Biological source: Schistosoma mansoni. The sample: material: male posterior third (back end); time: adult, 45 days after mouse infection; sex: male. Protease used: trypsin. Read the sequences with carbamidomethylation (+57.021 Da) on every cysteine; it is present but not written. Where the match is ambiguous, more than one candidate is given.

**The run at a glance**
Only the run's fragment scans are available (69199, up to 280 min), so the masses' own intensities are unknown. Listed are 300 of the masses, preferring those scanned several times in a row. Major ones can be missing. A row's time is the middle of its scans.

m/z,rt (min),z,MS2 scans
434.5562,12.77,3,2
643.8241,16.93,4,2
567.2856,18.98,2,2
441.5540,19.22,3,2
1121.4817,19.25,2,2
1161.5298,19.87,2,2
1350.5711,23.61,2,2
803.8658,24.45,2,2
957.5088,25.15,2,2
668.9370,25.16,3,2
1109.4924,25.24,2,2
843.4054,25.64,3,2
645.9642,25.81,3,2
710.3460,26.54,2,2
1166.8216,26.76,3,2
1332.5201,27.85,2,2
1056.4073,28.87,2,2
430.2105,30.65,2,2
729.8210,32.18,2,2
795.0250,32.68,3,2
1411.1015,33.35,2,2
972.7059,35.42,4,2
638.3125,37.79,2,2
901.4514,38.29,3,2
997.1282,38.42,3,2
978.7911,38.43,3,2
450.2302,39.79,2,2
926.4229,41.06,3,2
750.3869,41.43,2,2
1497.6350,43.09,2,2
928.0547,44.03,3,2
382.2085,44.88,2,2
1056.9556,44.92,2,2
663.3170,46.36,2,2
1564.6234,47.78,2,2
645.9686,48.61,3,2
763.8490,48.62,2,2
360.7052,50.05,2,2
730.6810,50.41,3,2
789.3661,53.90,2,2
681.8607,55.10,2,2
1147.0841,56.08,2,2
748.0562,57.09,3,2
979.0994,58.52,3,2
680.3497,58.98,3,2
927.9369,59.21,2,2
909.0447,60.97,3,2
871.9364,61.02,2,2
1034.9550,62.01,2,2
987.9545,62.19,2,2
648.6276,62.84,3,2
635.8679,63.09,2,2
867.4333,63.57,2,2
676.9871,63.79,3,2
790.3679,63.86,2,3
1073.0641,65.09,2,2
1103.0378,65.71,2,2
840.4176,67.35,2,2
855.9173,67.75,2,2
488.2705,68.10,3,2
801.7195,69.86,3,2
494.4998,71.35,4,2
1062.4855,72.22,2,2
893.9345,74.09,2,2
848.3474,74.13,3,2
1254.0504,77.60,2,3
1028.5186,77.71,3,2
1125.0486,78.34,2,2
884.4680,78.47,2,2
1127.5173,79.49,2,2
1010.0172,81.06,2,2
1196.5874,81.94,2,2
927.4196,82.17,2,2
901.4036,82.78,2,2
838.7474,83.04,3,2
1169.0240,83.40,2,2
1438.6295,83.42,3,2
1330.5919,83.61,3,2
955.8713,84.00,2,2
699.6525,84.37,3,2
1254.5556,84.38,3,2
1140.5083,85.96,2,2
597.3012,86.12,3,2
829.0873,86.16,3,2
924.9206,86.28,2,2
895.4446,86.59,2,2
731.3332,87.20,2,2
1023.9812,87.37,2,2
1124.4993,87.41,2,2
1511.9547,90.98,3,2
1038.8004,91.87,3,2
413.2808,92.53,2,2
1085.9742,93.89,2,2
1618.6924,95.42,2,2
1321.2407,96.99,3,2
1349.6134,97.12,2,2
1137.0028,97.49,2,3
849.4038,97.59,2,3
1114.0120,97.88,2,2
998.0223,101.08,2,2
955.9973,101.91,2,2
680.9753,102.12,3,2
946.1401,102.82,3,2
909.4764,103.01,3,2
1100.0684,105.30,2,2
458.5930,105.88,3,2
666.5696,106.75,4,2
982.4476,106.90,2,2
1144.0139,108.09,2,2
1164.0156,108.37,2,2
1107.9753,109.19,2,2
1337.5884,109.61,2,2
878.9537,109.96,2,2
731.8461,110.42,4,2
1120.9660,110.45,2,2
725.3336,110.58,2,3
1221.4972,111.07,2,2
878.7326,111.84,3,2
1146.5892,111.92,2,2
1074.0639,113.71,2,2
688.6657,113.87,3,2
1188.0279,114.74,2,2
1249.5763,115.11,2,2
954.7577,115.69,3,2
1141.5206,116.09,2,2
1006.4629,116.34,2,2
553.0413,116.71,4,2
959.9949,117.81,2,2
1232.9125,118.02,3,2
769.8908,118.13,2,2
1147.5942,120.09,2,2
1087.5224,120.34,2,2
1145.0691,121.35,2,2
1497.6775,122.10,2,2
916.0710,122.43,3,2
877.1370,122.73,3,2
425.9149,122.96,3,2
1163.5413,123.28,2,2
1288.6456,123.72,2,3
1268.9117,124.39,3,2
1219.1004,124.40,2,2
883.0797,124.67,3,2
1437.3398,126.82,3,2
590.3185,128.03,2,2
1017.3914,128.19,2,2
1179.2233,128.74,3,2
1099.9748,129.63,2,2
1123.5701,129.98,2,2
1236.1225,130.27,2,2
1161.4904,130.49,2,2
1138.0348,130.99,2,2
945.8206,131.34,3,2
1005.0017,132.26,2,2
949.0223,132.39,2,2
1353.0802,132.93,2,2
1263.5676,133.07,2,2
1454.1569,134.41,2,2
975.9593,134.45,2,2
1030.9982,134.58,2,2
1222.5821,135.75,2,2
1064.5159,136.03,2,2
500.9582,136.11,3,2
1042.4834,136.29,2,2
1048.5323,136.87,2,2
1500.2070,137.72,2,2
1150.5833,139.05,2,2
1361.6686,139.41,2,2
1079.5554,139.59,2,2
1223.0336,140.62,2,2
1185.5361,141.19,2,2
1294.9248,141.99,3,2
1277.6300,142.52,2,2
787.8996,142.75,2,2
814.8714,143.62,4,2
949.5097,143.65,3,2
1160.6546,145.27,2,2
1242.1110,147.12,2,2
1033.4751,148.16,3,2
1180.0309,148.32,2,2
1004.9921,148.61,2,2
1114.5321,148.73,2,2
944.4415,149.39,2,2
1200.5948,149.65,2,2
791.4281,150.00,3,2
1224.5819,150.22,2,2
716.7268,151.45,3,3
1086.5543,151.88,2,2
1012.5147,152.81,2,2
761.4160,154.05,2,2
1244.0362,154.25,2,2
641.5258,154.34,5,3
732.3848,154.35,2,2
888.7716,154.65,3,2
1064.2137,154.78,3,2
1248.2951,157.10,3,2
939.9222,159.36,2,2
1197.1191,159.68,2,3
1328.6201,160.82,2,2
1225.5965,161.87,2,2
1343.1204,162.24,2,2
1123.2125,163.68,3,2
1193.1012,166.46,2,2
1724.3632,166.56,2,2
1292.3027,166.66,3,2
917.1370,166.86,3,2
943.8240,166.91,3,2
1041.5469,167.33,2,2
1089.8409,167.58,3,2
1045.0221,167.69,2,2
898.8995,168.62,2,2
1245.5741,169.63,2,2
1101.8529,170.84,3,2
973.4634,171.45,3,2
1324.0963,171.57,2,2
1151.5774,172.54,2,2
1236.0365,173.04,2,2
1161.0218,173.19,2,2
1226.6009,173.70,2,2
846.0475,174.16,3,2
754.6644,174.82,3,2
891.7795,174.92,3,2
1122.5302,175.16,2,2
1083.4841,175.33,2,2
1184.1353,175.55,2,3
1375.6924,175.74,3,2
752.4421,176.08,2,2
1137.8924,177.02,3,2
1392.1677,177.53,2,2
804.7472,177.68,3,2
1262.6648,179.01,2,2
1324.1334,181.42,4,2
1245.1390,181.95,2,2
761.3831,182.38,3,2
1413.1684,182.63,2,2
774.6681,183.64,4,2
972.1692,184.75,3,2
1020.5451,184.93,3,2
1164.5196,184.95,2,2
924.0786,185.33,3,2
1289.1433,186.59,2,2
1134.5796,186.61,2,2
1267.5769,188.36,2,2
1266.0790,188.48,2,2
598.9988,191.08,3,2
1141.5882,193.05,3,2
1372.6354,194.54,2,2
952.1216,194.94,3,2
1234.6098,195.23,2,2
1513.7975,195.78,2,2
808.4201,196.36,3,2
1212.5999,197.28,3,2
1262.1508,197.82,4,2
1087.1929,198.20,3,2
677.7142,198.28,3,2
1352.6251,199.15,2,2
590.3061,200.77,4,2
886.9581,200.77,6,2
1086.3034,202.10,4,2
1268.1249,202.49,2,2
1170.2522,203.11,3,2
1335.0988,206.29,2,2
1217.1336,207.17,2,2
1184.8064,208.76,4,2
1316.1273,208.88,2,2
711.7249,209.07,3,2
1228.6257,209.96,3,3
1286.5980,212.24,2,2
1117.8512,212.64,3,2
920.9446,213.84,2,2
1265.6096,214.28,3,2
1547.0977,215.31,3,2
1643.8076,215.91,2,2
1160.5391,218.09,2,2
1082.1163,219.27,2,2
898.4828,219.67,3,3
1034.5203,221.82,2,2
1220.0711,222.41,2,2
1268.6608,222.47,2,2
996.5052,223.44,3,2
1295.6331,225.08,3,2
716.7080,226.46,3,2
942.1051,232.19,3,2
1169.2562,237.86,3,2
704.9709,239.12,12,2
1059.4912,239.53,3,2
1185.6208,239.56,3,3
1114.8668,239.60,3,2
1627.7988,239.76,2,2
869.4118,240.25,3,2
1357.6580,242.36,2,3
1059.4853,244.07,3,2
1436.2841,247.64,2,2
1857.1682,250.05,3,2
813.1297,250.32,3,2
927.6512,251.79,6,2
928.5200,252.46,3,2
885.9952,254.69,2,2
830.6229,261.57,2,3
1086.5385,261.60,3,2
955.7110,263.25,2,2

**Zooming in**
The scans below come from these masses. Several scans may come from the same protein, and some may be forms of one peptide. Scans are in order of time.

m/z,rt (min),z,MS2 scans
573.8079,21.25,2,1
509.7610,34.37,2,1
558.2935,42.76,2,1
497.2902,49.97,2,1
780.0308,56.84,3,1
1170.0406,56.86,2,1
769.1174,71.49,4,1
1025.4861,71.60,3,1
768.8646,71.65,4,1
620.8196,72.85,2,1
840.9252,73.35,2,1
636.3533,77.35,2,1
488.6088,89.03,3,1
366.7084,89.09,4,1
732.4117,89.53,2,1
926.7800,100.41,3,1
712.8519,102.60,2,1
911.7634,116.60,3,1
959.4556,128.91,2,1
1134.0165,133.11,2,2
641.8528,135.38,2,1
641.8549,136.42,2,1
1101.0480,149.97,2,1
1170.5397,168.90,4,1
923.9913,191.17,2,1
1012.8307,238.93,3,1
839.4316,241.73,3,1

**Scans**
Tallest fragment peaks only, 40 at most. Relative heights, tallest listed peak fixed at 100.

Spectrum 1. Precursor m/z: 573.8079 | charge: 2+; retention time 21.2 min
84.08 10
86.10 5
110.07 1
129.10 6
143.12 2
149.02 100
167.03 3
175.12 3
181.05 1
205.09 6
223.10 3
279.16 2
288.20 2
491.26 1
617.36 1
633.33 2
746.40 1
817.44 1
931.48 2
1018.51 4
ID: KSNAEISELR [highly likely, 90%]
What each peak is:
84.08 10 imm K-NH3
86.10 5 imm L/I
110.07 1 unknown
129.10 6 unknown
143.12 2 unknown
149.02 100 unknown
167.03 3 unknown
175.12 3 y1
181.05 1 unknown
205.09 6 unknown
223.10 3 unknown
279.16 2 unknown
288.20 2 y2
491.26 1 unknown
617.36 1 y5
633.33 2 unknown
746.40 1 y6
817.44 1 y7
931.48 2 y8
1018.51 4 y9

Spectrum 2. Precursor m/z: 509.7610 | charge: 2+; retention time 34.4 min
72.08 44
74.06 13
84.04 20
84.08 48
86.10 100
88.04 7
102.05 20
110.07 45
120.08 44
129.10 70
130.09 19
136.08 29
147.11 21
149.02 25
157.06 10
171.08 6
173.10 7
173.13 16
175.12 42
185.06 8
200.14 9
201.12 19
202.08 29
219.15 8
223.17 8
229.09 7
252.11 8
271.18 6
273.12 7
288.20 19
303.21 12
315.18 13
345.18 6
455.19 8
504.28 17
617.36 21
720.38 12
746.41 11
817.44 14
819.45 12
Against scan 1, the neutral mass is about 128.09 Da lighter. Recurring here: that scan's y1, y2, y5, y6 and y7.
ID: SNAEISELR [almost certain, 99%]
What each peak is:
72.08 44 unknown
74.06 13 unknown
84.04 20 imm E-H2O
84.08 48 unknown
86.10 100 imm L/I
88.04 7 unknown
102.05 20 imm E
110.07 45 unknown
120.08 44 unknown
129.10 70 unknown
130.09 19 unknown
136.08 29 unknown
147.11 21 unknown
149.02 25 unknown
157.06 10 unknown
171.08 6 unknown
173.10 7 unknown
173.13 16 unknown
175.12 42 y1
185.06 8 b2-NH3
200.14 9 unknown
201.12 19 unknown
202.08 29 b2
219.15 8 unknown
223.17 8 unknown
229.09 7 unknown
252.11 8 unknown
271.18 6 y2-NH3
273.12 7 b3
288.20 19 y2
303.21 12 unknown
315.18 13 unknown
345.18 6 unknown
455.19 8 unknown
504.28 17 y4
617.36 21 y5
720.38 12 unknown
746.41 11 y6
817.44 14 y7
819.45 12 unknown

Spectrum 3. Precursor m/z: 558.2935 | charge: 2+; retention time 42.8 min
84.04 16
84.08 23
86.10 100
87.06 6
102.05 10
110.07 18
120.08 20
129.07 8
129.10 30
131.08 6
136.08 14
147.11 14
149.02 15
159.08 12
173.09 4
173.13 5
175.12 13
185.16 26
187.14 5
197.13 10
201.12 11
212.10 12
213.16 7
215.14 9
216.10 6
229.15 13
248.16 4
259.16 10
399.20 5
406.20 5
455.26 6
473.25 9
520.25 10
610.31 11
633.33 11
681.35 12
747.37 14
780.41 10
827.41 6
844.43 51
ID: SALPNLNSGSR [almost certain, 99%]
What each peak is:
84.04 16 unknown
84.08 23 unknown
86.10 100 imm L/I
87.06 6 imm N
102.05 10 unknown
110.07 18 unknown
120.08 20 unknown
129.07 8 unknown
129.10 30 unknown
131.08 6 a2
136.08 14 unknown
147.11 14 unknown
149.02 15 unknown
159.08 12 b2
173.09 4 unknown
173.13 5 unknown
175.12 13 y1
185.16 26 unknown
187.14 5 unknown
197.13 10 unknown
201.12 11 unknown
212.10 12 unknown
213.16 7 unknown
215.14 9 unknown
216.10 6 unknown
229.15 13 unknown
248.16 4 unknown
259.16 10 unknown
399.20 5 unknown
406.20 5 y4
455.26 6 unknown
473.25 9 unknown
520.25 10 y5
610.31 11 unknown
633.33 11 y6
681.35 12 unknown
747.37 14 y7
780.41 10 unknown
827.41 6 y8-NH3
844.43 51 y8

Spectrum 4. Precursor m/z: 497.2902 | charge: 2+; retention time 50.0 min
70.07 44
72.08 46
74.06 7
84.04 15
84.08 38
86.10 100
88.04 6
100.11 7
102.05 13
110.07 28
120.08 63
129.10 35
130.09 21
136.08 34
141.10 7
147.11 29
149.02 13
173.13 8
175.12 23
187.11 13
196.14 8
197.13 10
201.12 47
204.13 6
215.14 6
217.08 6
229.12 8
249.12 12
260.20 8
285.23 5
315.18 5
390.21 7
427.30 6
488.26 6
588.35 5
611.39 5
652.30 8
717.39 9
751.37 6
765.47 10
ID: DLGPHTILK [almost certain, 99%]
What each peak is:
70.07 44 imm P
72.08 46 unknown
74.06 7 imm T
84.04 15 unknown
84.08 38 imm K-NH3
86.10 100 imm L/I
88.04 6 a1
100.11 7 unknown
102.05 13 unknown
110.07 28 imm H
120.08 63 unknown
129.10 35 y1-H2O
130.09 21 y1-NH3
136.08 34 unknown
141.10 7 unknown
147.11 29 y1
149.02 13 unknown
173.13 8 unknown
175.12 23 unknown
187.11 13 unknown
196.14 8 unknown
197.13 10 internal TI-H2O
201.12 47 a2
204.13 6 unknown
215.14 6 internal TI
217.08 6 unknown
229.12 8 b2
249.12 12 unknown
260.20 8 y2
285.23 5 unknown
315.18 5 unknown
390.21 7 unknown
427.30 6 unknown
488.26 6 unknown
588.35 5 unknown
611.39 5 y5
652.30 8 unknown
717.39 9 unknown
751.37 6 unknown
765.47 10 unknown

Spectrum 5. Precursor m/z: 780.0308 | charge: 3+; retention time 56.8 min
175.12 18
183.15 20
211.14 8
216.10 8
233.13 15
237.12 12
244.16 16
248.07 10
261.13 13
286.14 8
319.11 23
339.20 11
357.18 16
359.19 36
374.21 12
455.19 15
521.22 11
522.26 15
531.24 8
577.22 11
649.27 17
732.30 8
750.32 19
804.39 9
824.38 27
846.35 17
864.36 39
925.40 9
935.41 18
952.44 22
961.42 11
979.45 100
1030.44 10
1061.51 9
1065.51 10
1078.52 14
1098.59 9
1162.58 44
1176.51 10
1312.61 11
ID: GYYHQTNPSQPIQSTNYPDK [almost certain, 99%]
What each peak is:
175.12 18 unknown
183.15 20 internal PI-CO
211.14 8 internal PI
216.10 8 internal TN
233.13 15 internal YP-CO
237.12 12 unknown
244.16 16 unknown
248.07 10 unknown
261.13 13 internal YP
286.14 8 unknown
319.11 23 unknown
339.20 11 internal QPI
357.18 16 unknown
359.19 36 y3
374.21 12 unknown
455.19 15 unknown
521.22 11 b4
522.26 15 y4
531.24 8 unknown
577.22 11 unknown
649.27 17 b5
732.30 8 b6-H2O
750.32 19 b6
804.39 9 unknown
824.38 27 y7
846.35 17 b7-H2O
864.36 39 b7
925.40 9 unknown
935.41 18 y8-NH3
952.44 22 y8
961.42 11 b8
979.45 100 unknown
1030.44 10 b9-H2O
1061.51 9 unknown
1065.51 10 y9
1078.52 14 unknown
1098.59 9 unknown
1162.58 44 y10
1176.51 10 b10
1312.61 11 unknown

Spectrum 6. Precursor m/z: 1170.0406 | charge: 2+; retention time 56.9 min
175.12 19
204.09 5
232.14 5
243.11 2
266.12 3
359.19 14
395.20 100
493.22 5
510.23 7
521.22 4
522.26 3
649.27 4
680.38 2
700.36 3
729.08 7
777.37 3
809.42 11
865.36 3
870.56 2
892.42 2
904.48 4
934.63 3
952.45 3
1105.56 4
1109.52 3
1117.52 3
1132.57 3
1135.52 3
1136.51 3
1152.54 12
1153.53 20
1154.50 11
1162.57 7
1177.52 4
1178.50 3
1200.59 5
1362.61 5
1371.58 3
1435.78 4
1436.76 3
ID: GYYHQTNPSQPIQSTNYPDK at M+1 [more likely than not, 80%]; else GYYHQTN[+0.9840]PSQPIQSTNYPDK [less likely, 5%]
What each peak is, taking the likeliest candidate:
175.12 19 unknown
204.09 5 unknown
232.14 5 unknown
243.11 2 unknown
266.12 3 unknown
359.19 14 y3
395.20 100 unknown
493.22 5 unknown
510.23 7 unknown
521.22 4 b4
522.26 3 y4
649.27 4 b5
680.38 2 unknown
700.36 3 unknown
729.08 7 unknown
777.37 3 unknown
809.42 11 unknown
865.36 3 unknown
870.56 2 unknown
892.42 2 unknown
904.48 4 unknown
934.63 3 unknown
952.45 3 y8
1105.56 4 unknown
1109.52 3 unknown
1117.52 3 unknown
1132.57 3 unknown
1135.52 3 unknown
1136.51 3 unknown
1152.54 12 unknown
1153.53 20 unknown
1154.50 11 unknown
1162.57 7 y10
1177.52 4 unknown
1178.50 3 unknown
1200.59 5 unknown
1362.61 5 unknown
1371.58 3 unknown
1435.78 4 unknown
1436.76 3 unknown

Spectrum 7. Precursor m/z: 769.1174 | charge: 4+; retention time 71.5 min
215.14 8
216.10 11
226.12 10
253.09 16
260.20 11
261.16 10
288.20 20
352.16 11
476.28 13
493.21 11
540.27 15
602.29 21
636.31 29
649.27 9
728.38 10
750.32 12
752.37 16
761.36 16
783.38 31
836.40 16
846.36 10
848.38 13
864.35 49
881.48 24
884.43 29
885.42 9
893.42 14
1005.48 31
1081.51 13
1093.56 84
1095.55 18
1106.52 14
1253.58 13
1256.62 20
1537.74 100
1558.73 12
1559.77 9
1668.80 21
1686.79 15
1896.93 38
ID: GYYHQTNPSQPIQSTNYPDKNVYTTR at M+1 [highly likely, 90%]
What each peak is:
215.14 8 unknown
216.10 11 unknown
226.12 10 unknown
253.09 16 unknown
260.20 11 unknown
261.16 10 unknown
288.20 20 unknown
352.16 11 unknown
476.28 13 unknown
493.21 11 unknown
540.27 15 y4
602.29 21 unknown
636.31 29 unknown
649.27 9 b5
728.38 10 unknown
750.32 12 b6
752.37 16 unknown
761.36 16 unknown
783.38 31 unknown
836.40 16 unknown
846.36 10 b7-H2O
848.38 13 unknown
864.35 49 b7
881.48 24 y7
884.43 29 unknown
885.42 9 unknown
893.42 14 unknown
1005.48 31 unknown
1081.51 13 unknown
1093.56 84 y9
1095.55 18 unknown
1106.52 14 unknown
1253.58 13 unknown
1256.62 20 y10
1537.74 100 unknown
1558.73 12 y13
1559.77 9 unknown
1668.80 21 y14-H2O
1686.79 15 y14
1896.93 38 y16

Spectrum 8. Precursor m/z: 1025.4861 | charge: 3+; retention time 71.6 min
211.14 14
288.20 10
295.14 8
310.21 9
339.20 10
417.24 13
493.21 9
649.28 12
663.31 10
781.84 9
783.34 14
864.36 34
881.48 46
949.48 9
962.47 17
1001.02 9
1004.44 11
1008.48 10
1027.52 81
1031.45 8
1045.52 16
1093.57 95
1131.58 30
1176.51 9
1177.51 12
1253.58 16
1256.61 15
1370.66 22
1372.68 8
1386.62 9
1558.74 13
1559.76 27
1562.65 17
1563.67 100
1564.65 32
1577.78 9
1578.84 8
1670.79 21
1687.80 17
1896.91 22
ID: GYYHQTNPSQPIQSTNYPDKNVYTTR at M+2 [highly likely, 85%]
What each peak is:
211.14 14 unknown
288.20 10 unknown
295.14 8 unknown
310.21 9 unknown
339.20 10 internal QPI
417.24 13 unknown
493.21 9 unknown
649.28 12 b5
663.31 10 unknown
781.84 9 unknown
783.34 14 unknown
864.36 34 b7
881.48 46 y7
949.48 9 unknown
962.47 17 unknown
1001.02 9 unknown
1004.44 11 unknown
1008.48 10 unknown
1027.52 81 unknown
1031.45 8 unknown
1045.52 16 unknown
1093.57 95 y9
1131.58 30 unknown
1176.51 9 b10
1177.51 12 b10 isotope
1253.58 16 unknown
1256.61 15 y10
1370.66 22 y11
1372.68 8 unknown
1386.62 9 b12
1558.74 13 y13
1559.76 27 y13 isotope
1562.65 17 unknown
1563.67 100 unknown
1564.65 32 unknown
1577.78 9 unknown
1578.84 8 unknown
1670.79 21 unknown
1687.80 17 unknown
1896.91 22 y16

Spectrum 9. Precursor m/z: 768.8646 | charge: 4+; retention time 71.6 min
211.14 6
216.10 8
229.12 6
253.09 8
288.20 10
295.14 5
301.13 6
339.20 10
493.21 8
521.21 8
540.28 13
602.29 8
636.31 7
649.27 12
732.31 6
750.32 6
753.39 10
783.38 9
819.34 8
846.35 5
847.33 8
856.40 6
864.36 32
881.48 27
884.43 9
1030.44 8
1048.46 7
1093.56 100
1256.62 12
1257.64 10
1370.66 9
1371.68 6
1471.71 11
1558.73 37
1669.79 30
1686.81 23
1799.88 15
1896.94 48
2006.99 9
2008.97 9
Against scan 5, this peptide measures about 734.36 Da heavier. The peaks in common include that scan's b4, b5, b6 and b7. Shifted by that mass: that scan's y3 to 1093.56 (y9 here), y4 to 1256.62 (y10 here), y7 to 1558.73 (y13 here), y8 to 1686.81 (y14 here), y9 to 1799.88 (y15 here).
ID: GYYHQTNPSQPIQSTNYPDKNVYTTR [almost certain, 99%]
What each peak is:
211.14 6 unknown
216.10 8 internal TN
229.12 6 unknown
253.09 8 unknown
288.20 10 unknown
295.14 5 unknown
301.13 6 internal YH
339.20 10 internal QPI
493.21 8 a4
521.21 8 b4
540.28 13 y4
602.29 8 unknown
636.31 7 unknown
649.27 12 b5
732.31 6 b6-H2O
750.32 6 b6
753.39 10 y6
783.38 9 unknown
819.34 8 unknown
846.35 5 b7-H2O
847.33 8 b7-NH3
856.40 6 unknown
864.36 32 b7
881.48 27 y7
884.43 9 unknown
1030.44 8 b9-H2O
1048.46 7 b9
1093.56 100 y9
1256.62 12 y10
1257.64 10 unknown
1370.66 9 y11
1371.68 6 unknown
1471.71 11 y12
1558.73 37 y13
1669.79 30 y14-NH3
1686.81 23 y14
1799.88 15 y15
1896.94 48 y16
2006.99 9 y17-H2O
2008.97 9 unknown

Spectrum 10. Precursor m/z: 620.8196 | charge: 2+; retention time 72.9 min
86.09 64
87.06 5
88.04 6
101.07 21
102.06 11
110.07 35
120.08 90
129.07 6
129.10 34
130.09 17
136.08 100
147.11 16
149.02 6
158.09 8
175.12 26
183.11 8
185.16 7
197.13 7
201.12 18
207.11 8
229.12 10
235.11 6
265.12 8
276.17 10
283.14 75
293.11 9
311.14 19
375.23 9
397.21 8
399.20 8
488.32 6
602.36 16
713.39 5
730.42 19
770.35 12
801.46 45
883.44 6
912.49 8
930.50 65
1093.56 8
ID: FYEAQNLVTR [almost certain, 99%]
What each peak is:
86.09 64 unknown
87.06 5 imm N
88.04 6 unknown
101.07 21 imm Q
102.06 11 imm E
110.07 35 unknown
120.08 90 imm F
129.07 6 unknown
129.10 34 unknown
130.09 17 unknown
136.08 100 imm Y
147.11 16 unknown
149.02 6 unknown
158.09 8 y1-NH3
175.12 26 y1
183.11 8 internal VT-H2O
185.16 7 unknown
197.13 7 unknown
201.12 18 internal VT
207.11 8 unknown
229.12 10 unknown
235.11 6 unknown
265.12 8 internal YE-CO
276.17 10 y2
283.14 75 a2
293.11 9 internal YE
311.14 19 b2
375.23 9 y3
397.21 8 unknown
399.20 8 unknown
488.32 6 y4
602.36 16 y5
713.39 5 y6-NH3
730.42 19 y6
770.35 12 unknown
801.46 45 y7
883.44 6 unknown
912.49 8 y8-H2O
930.50 65 y8
1093.56 8 y9

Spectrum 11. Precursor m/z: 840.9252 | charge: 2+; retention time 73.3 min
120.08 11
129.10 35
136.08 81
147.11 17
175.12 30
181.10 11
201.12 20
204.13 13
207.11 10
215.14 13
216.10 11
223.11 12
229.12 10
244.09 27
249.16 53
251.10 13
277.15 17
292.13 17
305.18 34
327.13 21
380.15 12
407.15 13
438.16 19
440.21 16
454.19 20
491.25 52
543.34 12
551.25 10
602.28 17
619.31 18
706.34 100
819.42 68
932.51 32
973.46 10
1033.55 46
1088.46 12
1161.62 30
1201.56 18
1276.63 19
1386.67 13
ID: IYQDGATIISQGETGK [almost certain, 99%]
What each peak is:
120.08 11 unknown
129.10 35 y1-H2O
136.08 81 imm Y
147.11 17 y1
175.12 30 unknown
181.10 11 unknown
201.12 20 internal IS
204.13 13 y2
207.11 10 unknown
215.14 13 internal TI
216.10 11 internal SQ
223.11 12 unknown
229.12 10 unknown
244.09 27 internal QD
249.16 53 a2
251.10 13 unknown
277.15 17 b2
292.13 17 internal YQ
305.18 34 y3
327.13 21 unknown
380.15 12 unknown
407.15 13 internal YQD
438.16 19 unknown
440.21 16 unknown
454.19 20 unknown
491.25 52 y5
543.34 12 unknown
551.25 10 unknown
602.28 17 y6-NH3
619.31 18 y6
706.34 100 y7
819.42 68 y8
932.51 32 y9
973.46 10 unknown
1033.55 46 y10
1088.46 12 unknown
1161.62 30 y12
1201.56 18 unknown
1276.63 19 y13
1386.67 13 y14-H2O

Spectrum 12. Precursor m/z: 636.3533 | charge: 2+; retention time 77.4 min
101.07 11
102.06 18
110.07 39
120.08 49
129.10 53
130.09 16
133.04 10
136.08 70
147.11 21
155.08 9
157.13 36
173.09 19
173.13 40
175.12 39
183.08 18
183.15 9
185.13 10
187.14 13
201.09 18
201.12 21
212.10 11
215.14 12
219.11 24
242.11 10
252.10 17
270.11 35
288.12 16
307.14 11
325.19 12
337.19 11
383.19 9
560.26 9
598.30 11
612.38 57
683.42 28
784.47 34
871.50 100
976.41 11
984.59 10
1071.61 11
ID: EASISTAPINIR [almost certain, 99%]
What each peak is:
101.07 11 unknown
102.06 18 a1
110.07 39 unknown
120.08 49 unknown
129.10 53 unknown
130.09 16 unknown
133.04 10 unknown
136.08 70 unknown
147.11 21 unknown
155.08 9 unknown
157.13 36 unknown
173.09 19 a2
173.13 40 internal SI-CO
175.12 39 y1
183.08 18 b2-H2O
183.15 9 unknown
185.13 10 unknown
187.14 13 unknown
201.09 18 b2
201.12 21 internal SI
212.10 11 unknown
215.14 12 unknown
219.11 24 unknown
242.11 10 unknown
252.10 17 unknown
270.11 35 b3-H2O
288.12 16 b3
307.14 11 unknown
325.19 12 internal PIN
337.19 11 unknown
383.19 9 b4-H2O
560.26 9 unknown
598.30 11 unknown
612.38 57 y5
683.42 28 y6
784.47 34 y7
871.50 100 y8
976.41 11 unknown
984.59 10 y9
1071.61 11 y10

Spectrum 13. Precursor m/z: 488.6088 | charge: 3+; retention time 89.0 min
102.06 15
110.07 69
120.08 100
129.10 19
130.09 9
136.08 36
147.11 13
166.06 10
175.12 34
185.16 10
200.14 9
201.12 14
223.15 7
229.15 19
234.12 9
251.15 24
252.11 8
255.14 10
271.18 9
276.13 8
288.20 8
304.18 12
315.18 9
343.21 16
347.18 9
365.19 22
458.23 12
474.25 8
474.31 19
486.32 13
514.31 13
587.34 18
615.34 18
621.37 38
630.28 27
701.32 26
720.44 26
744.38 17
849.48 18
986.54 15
ID: LHNIHEVFSVLR [almost certain, 99%]
What each peak is:
102.06 15 imm E
110.07 69 imm H
120.08 100 imm F
129.10 19 unknown
130.09 9 unknown
136.08 36 unknown
147.11 13 unknown
166.06 10 unknown
175.12 34 y1
185.16 10 unknown
200.14 9 unknown
201.12 14 unknown
223.15 7 a2
229.15 19 unknown
234.12 9 unknown
251.15 24 b2
252.11 8 internal HN
255.14 10 unknown
271.18 9 y2-NH3
276.13 8 unknown
288.20 8 y2
304.18 12 unknown
315.18 9 unknown
343.21 16 unknown
347.18 9 b3-H2O
365.19 22 b3
458.23 12 unknown
474.25 8 unknown
474.31 19 y4
486.32 13 unknown
514.31 13 unknown
587.34 18 a5
615.34 18 b5
621.37 38 y5
630.28 27 unknown
701.32 26 unknown
720.44 26 y6
744.38 17 b6
849.48 18 y7
986.54 15 y8

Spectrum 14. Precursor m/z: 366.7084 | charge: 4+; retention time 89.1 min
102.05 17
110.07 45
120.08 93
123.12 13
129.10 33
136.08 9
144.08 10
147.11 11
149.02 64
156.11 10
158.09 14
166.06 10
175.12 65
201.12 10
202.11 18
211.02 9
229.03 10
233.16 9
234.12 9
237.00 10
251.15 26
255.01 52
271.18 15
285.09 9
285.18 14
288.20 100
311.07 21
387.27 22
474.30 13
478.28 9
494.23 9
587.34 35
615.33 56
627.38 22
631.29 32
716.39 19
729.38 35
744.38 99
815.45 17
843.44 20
The same neutral mass as scan 13, at another charge and at about the same time. Recurring here: scan 13's b2, b5, b6, y1, y2 and y4.
ID: LHNIHEVFSVLR [almost certain, 99%]
What each peak is:
102.05 17 imm E
110.07 45 imm H
120.08 93 imm F
123.12 13 unknown
129.10 33 unknown
136.08 9 unknown
144.08 10 unknown
147.11 11 unknown
149.02 64 unknown
156.11 10 unknown
158.09 14 y1-NH3
166.06 10 unknown
175.12 65 y1
201.12 10 unknown
202.11 18 unknown
211.02 9 unknown
229.03 10 unknown
233.16 9 unknown
234.12 9 unknown
237.00 10 unknown
251.15 26 b2
255.01 52 unknown
271.18 15 y2-NH3
285.09 9 unknown
285.18 14 unknown
288.20 100 y2
311.07 21 unknown
387.27 22 y3
474.30 13 y4
478.28 9 b4
494.23 9 internal NIHE
587.34 35 a5
615.33 56 b5
627.38 22 unknown
631.29 32 unknown
716.39 19 a6
729.38 35 unknown
744.38 99 b6
815.45 17 a7
843.44 20 b7

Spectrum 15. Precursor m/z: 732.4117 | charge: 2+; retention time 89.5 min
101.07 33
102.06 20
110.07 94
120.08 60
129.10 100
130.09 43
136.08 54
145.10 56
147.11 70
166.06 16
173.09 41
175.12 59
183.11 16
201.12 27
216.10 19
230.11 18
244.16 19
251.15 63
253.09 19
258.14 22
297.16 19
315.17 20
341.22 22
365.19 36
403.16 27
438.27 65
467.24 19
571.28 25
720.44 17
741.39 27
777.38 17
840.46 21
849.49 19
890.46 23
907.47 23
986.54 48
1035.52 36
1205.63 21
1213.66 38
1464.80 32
Same neutral mass as scan 13, at another charge. Shared peaks include that scan's b2, b3, y1, y6, y7 and y8.
ID: LHNIHEVFSVLR [almost certain, 99%]
What each peak is:
101.07 33 unknown
102.06 20 imm E
110.07 94 imm H
120.08 60 imm F
129.10 100 unknown
130.09 43 unknown
136.08 54 unknown
145.10 56 unknown
147.11 70 unknown
166.06 16 unknown
173.09 41 unknown
175.12 59 y1
183.11 16 unknown
201.12 27 unknown
216.10 19 unknown
230.11 18 unknown
244.16 19 unknown
251.15 63 b2
253.09 19 unknown
258.14 22 unknown
297.16 19 unknown
315.17 20 unknown
341.22 22 unknown
365.19 36 b3
403.16 27 unknown
438.27 65 unknown
467.24 19 unknown
571.28 25 unknown
720.44 17 y6
741.39 27 unknown
777.38 17 unknown
840.46 21 unknown
849.49 19 y7
890.46 23 unknown
907.47 23 unknown
986.54 48 y8
1035.52 36 unknown
1205.63 21 unknown
1213.66 38 y10
1464.80 32 unknown

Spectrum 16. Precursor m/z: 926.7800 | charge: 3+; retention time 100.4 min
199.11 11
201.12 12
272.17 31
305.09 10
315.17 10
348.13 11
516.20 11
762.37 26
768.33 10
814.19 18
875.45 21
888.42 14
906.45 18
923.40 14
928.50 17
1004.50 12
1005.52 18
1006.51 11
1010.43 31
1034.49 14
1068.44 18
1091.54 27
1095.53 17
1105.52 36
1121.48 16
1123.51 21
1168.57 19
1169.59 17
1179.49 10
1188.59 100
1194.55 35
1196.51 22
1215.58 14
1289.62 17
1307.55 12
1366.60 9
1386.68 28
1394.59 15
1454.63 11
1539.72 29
ID: [-17.0265]-QLYSSSHHSLAPTPTPSELTNSTSPR [highly likely, 90%]
What each peak is:
199.11 11 internal PT
201.12 12 internal SL
272.17 31 y2
305.09 10 unknown
315.17 10 unknown
348.13 11 unknown
516.20 11 unknown
762.37 26 y7
768.33 10 b7-H2O
814.19 18 unknown
875.45 21 y8
888.42 14 unknown
906.45 18 unknown
923.40 14 b8
928.50 17 unknown
1004.50 12 y9
1005.52 18 unknown
1006.51 11 unknown
1010.43 31 b9
1034.49 14 unknown
1068.44 18 unknown
1091.54 27 y10
1095.53 17 a10
1105.52 36 b10-H2O
1121.48 16 unknown
1123.51 21 b10
1168.57 19 unknown
1169.59 17 unknown
1179.49 10 unknown
1188.59 100 y11
1194.55 35 b11
1196.51 22 unknown
1215.58 14 unknown
1289.62 17 y12
1307.55 12 unknown
1366.60 9 unknown
1386.68 28 y13
1394.59 15 unknown
1454.63 11 unknown
1539.72 29 unknown

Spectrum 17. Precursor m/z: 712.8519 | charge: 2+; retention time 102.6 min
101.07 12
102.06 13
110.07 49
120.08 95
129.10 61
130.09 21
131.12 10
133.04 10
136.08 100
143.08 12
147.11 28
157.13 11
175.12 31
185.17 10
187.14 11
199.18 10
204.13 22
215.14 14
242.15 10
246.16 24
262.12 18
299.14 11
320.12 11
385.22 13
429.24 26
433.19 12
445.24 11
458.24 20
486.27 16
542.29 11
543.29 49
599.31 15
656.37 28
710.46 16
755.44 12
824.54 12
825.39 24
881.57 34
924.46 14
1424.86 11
ID: FNTCFVLGGPGAGK [almost certain, 99%]
What each peak is:
101.07 12 unknown
102.06 13 unknown
110.07 49 unknown
120.08 95 imm F
129.10 61 y1-H2O
130.09 21 y1-NH3
131.12 10 unknown
133.04 10 imm C(cam)
136.08 100 unknown
143.08 12 unknown
147.11 28 y1
157.13 11 unknown
175.12 31 unknown
185.17 10 unknown
187.14 11 unknown
199.18 10 unknown
204.13 22 y2
215.14 14 unknown
242.15 10 unknown
246.16 24 unknown
262.12 18 b2
299.14 11 unknown
320.12 11 unknown
385.22 13 unknown
429.24 26 y5
433.19 12 unknown
445.24 11 unknown
458.24 20 unknown
486.27 16 y6
542.29 11 unknown
543.29 49 y7
599.31 15 unknown
656.37 28 y8
710.46 16 unknown
755.44 12 y9
824.54 12 unknown
825.39 24 unknown
881.57 34 unknown
924.46 14 unknown
1424.86 11 unknown
Further peaks fit a co-eluting peptide: RIDLVLIGPPGSGK, charge 2, m/z 711.43; its peaks: 385.22 [b3] | 445.24 [y5] | 542.29 [y6] | 710.46 [b6]

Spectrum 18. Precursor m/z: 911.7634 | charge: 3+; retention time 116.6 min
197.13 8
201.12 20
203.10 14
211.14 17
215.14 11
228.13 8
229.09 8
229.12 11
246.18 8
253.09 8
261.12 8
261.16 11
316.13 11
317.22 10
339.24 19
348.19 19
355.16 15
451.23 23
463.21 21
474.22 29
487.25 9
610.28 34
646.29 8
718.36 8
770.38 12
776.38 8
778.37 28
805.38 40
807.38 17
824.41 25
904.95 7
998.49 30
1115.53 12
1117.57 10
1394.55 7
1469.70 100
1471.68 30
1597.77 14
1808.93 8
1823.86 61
ID: TTMSNNNYPIKPQEYQTIFDSNK [highly likely, 90%]
What each peak is:
197.13 8 internal TI-H2O
201.12 20 unknown
203.10 14 b2
211.14 17 internal PI
215.14 11 internal TI
228.13 8 unknown
229.09 8 internal NN
229.12 11 unknown
246.18 8 unknown
253.09 8 unknown
261.12 8 internal YP
261.16 11 y2
316.13 11 b3-H2O
317.22 10 unknown
339.24 19 internal PIK
348.19 19 y3
355.16 15 internal PQE
451.23 23 unknown
463.21 21 y4
474.22 29 unknown
487.25 9 unknown
610.28 34 y5
646.29 8 internal PQEYQ
718.36 8 unknown
770.38 12 unknown
776.38 8 unknown
778.37 28 unknown
805.38 40 unknown
807.38 17 unknown
824.41 25 y7
904.95 7 unknown
998.49 30 unknown
1115.53 12 y9
1117.57 10 unknown
1394.55 7 unknown
1469.70 100 y12
1471.68 30 unknown
1597.77 14 y13
1808.93 8 unknown
1823.86 61 unknown

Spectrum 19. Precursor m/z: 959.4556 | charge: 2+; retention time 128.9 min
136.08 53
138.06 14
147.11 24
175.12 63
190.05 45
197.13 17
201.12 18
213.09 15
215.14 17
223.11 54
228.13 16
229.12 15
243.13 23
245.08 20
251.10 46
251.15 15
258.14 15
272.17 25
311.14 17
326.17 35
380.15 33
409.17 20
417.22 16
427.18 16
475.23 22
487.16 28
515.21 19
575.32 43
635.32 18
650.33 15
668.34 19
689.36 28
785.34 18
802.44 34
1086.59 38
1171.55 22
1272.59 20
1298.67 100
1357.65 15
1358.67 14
ID: [+42.0106]-M[+15.9949]LETITSQSTEESYIK [highly likely, 90%]
What each peak is:
136.08 53 imm Y
138.06 14 unknown
147.11 24 y1
175.12 63 unknown
190.05 45 b1
197.13 17 unknown
201.12 18 unknown
213.09 15 unknown
215.14 17 unknown
223.11 54 unknown
228.13 16 unknown
229.12 15 unknown
243.13 23 unknown
245.08 20 unknown
251.10 46 unknown
251.15 15 unknown
258.14 15 unknown
272.17 25 unknown
311.14 17 unknown
326.17 35 unknown
380.15 33 unknown
409.17 20 unknown
417.22 16 unknown
427.18 16 unknown
475.23 22 unknown
487.16 28 unknown
515.21 19 b4-H2O
575.32 43 unknown
635.32 18 unknown
650.33 15 unknown
668.34 19 unknown
689.36 28 unknown
785.34 18 unknown
802.44 34 unknown
1086.59 38 unknown
1171.55 22 y10
1272.59 20 y11
1298.67 100 unknown
1357.65 15 unknown
1358.67 14 unknown

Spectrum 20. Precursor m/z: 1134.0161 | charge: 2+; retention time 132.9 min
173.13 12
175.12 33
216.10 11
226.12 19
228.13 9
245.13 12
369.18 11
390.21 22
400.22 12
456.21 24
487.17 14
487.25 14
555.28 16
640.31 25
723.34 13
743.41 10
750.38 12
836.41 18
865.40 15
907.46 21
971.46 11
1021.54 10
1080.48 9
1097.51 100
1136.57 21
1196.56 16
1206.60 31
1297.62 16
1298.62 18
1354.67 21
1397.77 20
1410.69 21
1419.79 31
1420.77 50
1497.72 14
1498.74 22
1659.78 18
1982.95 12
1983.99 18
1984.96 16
ID: VGSYNGQGSFGELALM[+15.9949]YNTSR [about even, 60%]
What each peak is:
173.13 12 unknown
175.12 33 y1
216.10 11 unknown
226.12 19 b3-H2O
228.13 9 unknown
245.13 12 y2-NH3
369.18 11 unknown
390.21 22 unknown
400.22 12 unknown
456.21 24 unknown
487.17 14 unknown
487.25 14 unknown
555.28 16 unknown
640.31 25 y5
723.34 13 y6-CH4SO
743.41 10 unknown
750.38 12 unknown
836.41 18 unknown
865.40 15 y16-NH3++
907.46 21 y8-CH4SO
971.46 11 y8
1021.54 10 unknown
1080.48 9 unknown
1097.51 100 unknown
1136.57 21 unknown
1196.56 16 y10-NH3
1206.60 31 unknown
1297.62 16 unknown
1298.62 18 unknown
1354.67 21 unknown
1397.77 20 unknown
1410.69 21 unknown
1419.79 31 unknown
1420.77 50 unknown
1497.72 14 unknown
1498.74 22 unknown
1659.78 18 unknown
1982.95 12 unknown
1983.99 18 unknown
1984.96 16 unknown

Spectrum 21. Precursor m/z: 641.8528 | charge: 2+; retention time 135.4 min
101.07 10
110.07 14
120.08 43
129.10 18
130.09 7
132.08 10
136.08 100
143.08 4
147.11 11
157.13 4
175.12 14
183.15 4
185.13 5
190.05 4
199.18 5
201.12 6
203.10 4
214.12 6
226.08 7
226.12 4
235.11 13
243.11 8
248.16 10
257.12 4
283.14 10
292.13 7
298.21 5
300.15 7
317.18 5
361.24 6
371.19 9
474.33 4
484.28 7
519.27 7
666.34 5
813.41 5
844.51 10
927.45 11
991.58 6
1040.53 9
ID: GAYFGELALITK [almost certain, 99%]
What each peak is:
101.07 10 a2
110.07 14 unknown
120.08 43 imm F
129.10 18 y1-H2O
130.09 7 y1-NH3
132.08 10 unknown
136.08 100 imm Y
143.08 4 unknown
147.11 11 y1
157.13 4 internal LA-CO
175.12 14 unknown
183.15 4 unknown
185.13 5 internal LA
190.05 4 unknown
199.18 5 unknown
201.12 6 unknown
203.10 4 unknown
214.12 6 unknown
226.08 7 unknown
226.12 4 unknown
235.11 13 internal AY
243.11 8 unknown
248.16 10 y2
257.12 4 unknown
283.14 10 unknown
292.13 7 b3
298.21 5 internal LAL
300.15 7 internal GEL
317.18 5 unknown
361.24 6 y3
371.19 9 internal GELA
474.33 4 y4
484.28 7 unknown
519.27 7 unknown
666.34 5 unknown
813.41 5 unknown
844.51 10 y8
927.45 11 unknown
991.58 6 y9
1040.53 9 unknown
Further peaks fit a co-eluting peptide: NQLNFFGWTR, charge 2, m/z 641.82; its peaks: 175.12 [y1] | 243.11 [b2] | 519.27 [y4] | 666.34 [y5] | 813.41 [y6] | 927.45 [y7] | 1040.53 [y8]

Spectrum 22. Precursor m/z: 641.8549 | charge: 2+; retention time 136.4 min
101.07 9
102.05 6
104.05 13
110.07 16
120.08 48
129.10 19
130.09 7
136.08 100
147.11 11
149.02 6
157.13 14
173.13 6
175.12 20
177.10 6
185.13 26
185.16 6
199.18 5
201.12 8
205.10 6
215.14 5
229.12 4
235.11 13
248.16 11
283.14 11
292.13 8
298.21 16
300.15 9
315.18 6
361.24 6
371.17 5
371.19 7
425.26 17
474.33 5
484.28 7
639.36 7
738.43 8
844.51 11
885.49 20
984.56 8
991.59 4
The same precursor as scan 21. Shared peaks include scan 21's b3, y1, y2, y3, y4, y8 and y9.
ID: GAYFGELALITK [almost certain, 99%]
What each peak is:
101.07 9 a2
102.05 6 imm E
104.05 13 unknown
110.07 16 unknown
120.08 48 imm F
129.10 19 y1-H2O
130.09 7 y1-NH3
136.08 100 imm Y
147.11 11 y1
149.02 6 unknown
157.13 14 internal LA-CO
173.13 6 unknown
175.12 20 unknown
177.10 6 internal FG-CO
185.13 26 internal LA
185.16 6 unknown
199.18 5 unknown
201.12 8 unknown
205.10 6 internal FG
215.14 5 internal IT
229.12 4 unknown
235.11 13 internal AY
248.16 11 y2
283.14 11 unknown
292.13 8 b3
298.21 16 internal LAL
300.15 9 internal GEL
315.18 6 unknown
361.24 6 y3
371.17 5 unknown
371.19 7 internal GELA
425.26 17 unknown
474.33 5 y4
484.28 7 unknown
639.36 7 unknown
738.43 8 unknown
844.51 11 y8
885.49 20 unknown
984.56 8 unknown
991.59 4 y9

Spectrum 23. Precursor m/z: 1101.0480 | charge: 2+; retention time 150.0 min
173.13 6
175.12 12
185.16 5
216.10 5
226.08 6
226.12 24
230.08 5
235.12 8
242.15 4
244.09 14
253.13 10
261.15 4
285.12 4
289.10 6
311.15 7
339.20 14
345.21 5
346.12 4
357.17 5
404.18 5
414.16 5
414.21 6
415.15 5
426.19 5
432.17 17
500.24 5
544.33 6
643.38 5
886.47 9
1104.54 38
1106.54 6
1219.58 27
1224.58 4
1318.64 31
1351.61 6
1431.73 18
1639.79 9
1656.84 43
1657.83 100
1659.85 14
ID: STNELPQIVDSMNEVQQLR [almost certain, 99%]
What each peak is:
173.13 6 unknown
175.12 12 y1
185.16 5 unknown
216.10 5 internal TN
226.08 6 internal NE-H2O
226.12 24 internal PQ
230.08 5 unknown
235.12 8 unknown
242.15 4 internal QI
244.09 14 internal NE
253.13 10 unknown
261.15 4 unknown
285.12 4 b3-H2O
289.10 6 unknown
311.15 7 unknown
339.20 14 internal LPQ
345.21 5 unknown
346.12 4 unknown
357.17 5 internal NEL
404.18 5 a4
414.16 5 b4-H2O
414.21 6 unknown
415.15 5 b4-NH3
426.19 5 unknown
432.17 17 b4
500.24 5 unknown
544.33 6 y4
643.38 5 y5
886.47 9 y7
1104.54 38 y9
1106.54 6 unknown
1219.58 27 y10
1224.58 4 unknown
1318.64 31 y11
1351.61 6 unknown
1431.73 18 y12
1639.79 9 unknown
1656.84 43 y14
1657.83 100 unknown
1659.85 14 unknown

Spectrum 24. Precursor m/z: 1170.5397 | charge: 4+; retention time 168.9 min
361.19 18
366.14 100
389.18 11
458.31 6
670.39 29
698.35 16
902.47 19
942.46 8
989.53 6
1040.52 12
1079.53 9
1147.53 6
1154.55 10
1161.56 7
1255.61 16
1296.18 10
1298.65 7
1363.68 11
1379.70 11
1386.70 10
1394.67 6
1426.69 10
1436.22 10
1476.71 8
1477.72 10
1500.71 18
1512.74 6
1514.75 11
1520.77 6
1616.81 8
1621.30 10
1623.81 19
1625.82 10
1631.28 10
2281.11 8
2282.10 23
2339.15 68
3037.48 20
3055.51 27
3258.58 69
ID: none found

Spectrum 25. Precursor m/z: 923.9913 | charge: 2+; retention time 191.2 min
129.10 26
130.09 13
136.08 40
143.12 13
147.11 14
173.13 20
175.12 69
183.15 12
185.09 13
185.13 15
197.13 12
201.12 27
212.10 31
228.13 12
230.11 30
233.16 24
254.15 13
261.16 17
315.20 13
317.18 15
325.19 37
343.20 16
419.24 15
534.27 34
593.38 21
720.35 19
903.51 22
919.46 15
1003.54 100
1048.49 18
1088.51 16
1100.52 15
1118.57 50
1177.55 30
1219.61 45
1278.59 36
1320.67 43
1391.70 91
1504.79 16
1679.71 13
ID: AASIIATTN[+0.9840]GILWLMDR [almost certain, 99%]
What each peak is:
129.10 26 unknown
130.09 13 unknown
136.08 40 unknown
143.12 13 unknown
147.11 14 unknown
173.13 20 internal SI-CO
175.12 69 y1
183.15 12 unknown
185.09 13 unknown
185.13 15 internal IA
197.13 12 unknown
201.12 27 internal SI
212.10 31 b3-H2O
228.13 12 unknown
230.11 30 b3
233.16 24 unknown
254.15 13 unknown
261.16 17 unknown
315.20 13 a4
317.18 15 unknown
325.19 37 b4-H2O
343.20 16 b4
419.24 15 unknown
534.27 34 y4
593.38 21 unknown
720.35 19 y5
903.51 22 unknown
919.46 15 unknown
1003.54 100 y8
1048.49 18 unknown
1088.51 16 unknown
1100.52 15 unknown
1118.57 50 y9
1177.55 30 unknown
1219.61 45 y10
1278.59 36 unknown
1320.67 43 y11
1391.70 91 y12
1504.79 16 y13
1679.71 13 unknown

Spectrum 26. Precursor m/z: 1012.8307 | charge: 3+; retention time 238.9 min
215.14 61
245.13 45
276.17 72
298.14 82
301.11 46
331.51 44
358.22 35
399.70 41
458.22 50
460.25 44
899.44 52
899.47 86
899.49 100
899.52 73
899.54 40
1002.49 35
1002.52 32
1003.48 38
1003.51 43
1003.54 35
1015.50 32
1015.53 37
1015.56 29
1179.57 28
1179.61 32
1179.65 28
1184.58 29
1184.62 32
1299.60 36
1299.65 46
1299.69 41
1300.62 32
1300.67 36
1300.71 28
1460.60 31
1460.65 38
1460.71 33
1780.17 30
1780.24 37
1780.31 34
ID: unidentified

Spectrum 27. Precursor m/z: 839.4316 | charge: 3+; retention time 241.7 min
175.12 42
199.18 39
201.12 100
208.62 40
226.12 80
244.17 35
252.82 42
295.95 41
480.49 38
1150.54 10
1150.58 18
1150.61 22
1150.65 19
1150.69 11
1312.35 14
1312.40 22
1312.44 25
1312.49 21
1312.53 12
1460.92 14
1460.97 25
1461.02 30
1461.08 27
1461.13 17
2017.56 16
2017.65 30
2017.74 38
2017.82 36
ID: no confident match

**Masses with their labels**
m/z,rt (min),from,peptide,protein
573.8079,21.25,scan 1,KSNAEISELR,Calponin-homology (CH) domain-containing protein (A0A3Q0KLK5)
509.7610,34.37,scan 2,SNAEISELR,Calponin-homology (CH) domain-containing protein (A0A3Q0KLK5)
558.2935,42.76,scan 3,SALPNLNSGSR,Calponin-homology (CH) domain-containing protein (A0A3Q0KLK5)
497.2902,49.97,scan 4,DLGPHTILK,UMP/CMP kinase (A0A5K4F8D5)
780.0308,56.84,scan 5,GYYHQTNPSQPIQSTNYPDK,Calponin-homology (CH) domain-containing protein (A0A3Q0KLK5)
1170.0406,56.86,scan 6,GYYHQTNPSQPIQSTNYPDK at M+1 (uncertain),Calponin-homology (CH) domain-containing protein (A0A3Q0KLK5)
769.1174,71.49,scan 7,GYYHQTNPSQPIQSTNYPDKNVYTTR at M+1,Calponin-homology (CH) domain-containing protein (A0A3Q0KLK5)
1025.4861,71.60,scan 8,GYYHQTNPSQPIQSTNYPDKNVYTTR at M+2,Calponin-homology (CH) domain-containing protein (A0A3Q0KLK5)
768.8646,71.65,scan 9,GYYHQTNPSQPIQSTNYPDKNVYTTR,Calponin-homology (CH) domain-containing protein (A0A3Q0KLK5)
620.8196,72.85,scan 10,FYEAQNLVTR,UMP/CMP kinase (A0A5K4F8D5)
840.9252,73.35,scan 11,IYQDGATIISQGETGK,cAMP-dependent protein kinase type II regulatory subunit (A0A3Q0KLT7)
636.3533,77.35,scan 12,EASISTAPINIR,Calponin-homology (CH) domain-containing protein (A0A3Q0KLK5)
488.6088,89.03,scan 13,LHNIHEVFSVLR,Calponin-homology (CH) domain-containing protein (A0A3Q0KLK5)
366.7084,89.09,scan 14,LHNIHEVFSVLR,Calponin-homology (CH) domain-containing protein (A0A3Q0KLK5)
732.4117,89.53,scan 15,LHNIHEVFSVLR,Calponin-homology (CH) domain-containing protein (A0A3Q0KLK5)
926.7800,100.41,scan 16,[-17.0265]-QLYSSSHHSLAPTPTPSELTNSTSPR,Calponin-homology (CH) domain-containing protein (A0A3Q0KLK5)
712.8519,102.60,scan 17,FNTCFVLGGPGAGK,UMP/CMP kinase (A0A5K4F8D5)
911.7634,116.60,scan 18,TTMSNNNYPIKPQEYQTIFDSNK,Calponin-homology (CH) domain-containing protein (A0A3Q0KLK5)
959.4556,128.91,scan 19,[+42.0106]-M[+15.9949]LETITSQSTEESYIK,Calponin-homology (CH) domain-containing protein (A0A3Q0KLK5)
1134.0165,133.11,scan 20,VGSYNGQGSFGELALM[+15.9949]YNTSR (uncertain),"cAMP-dependent protein kinase type II regulatory subunit (A0A3Q0KLT7), if the peptide is right"
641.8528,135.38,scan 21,GAYFGELALITK,cAMP-dependent protein kinase type II regulatory subunit (A0A3Q0KLT7)
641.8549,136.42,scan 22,GAYFGELALITK,cAMP-dependent protein kinase type II regulatory subunit (A0A3Q0KLT7)
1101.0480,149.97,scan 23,STNELPQIVDSMNEVQQLR,Calponin-homology (CH) domain-containing protein (A0A3Q0KLK5)
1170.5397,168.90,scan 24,not assigned,-
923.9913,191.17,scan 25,AASIIATTN[+0.9840]GILWLMDR,cAMP-dependent protein kinase type II regulatory subunit (A0A3Q0KLT7)
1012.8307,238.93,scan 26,not assigned,-
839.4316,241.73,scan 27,not assigned,-

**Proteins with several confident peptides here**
- Scans 1, 2, 3, 5, 6, 7, 8, 9, 12, 13, 14, 15, 16, 18, 19 and 23: 11 peptides of Calponin-homology (CH) domain-containing protein (A0A3Q0KLK5). These scans cover residues 1-16, 71-82, 225-250, 273-321, 325-343, 389-398 and 438-460 of its 672 residues.
- Scans 4, 10 and 17: 3 peptides of UMP/CMP kinase (A0A5K4F8D5). These scans cover residues 3-16, 106-114 and 162-171 of its 198 residues.
- Scans 11, 21, 22 and 25: 3 peptides of cAMP-dependent protein kinase type II regulatory subunit (A0A3Q0KLT7). These scans cover residues 182-198, 245-260 and 289-300 of its 363 residues. Scan 20 may belong here too.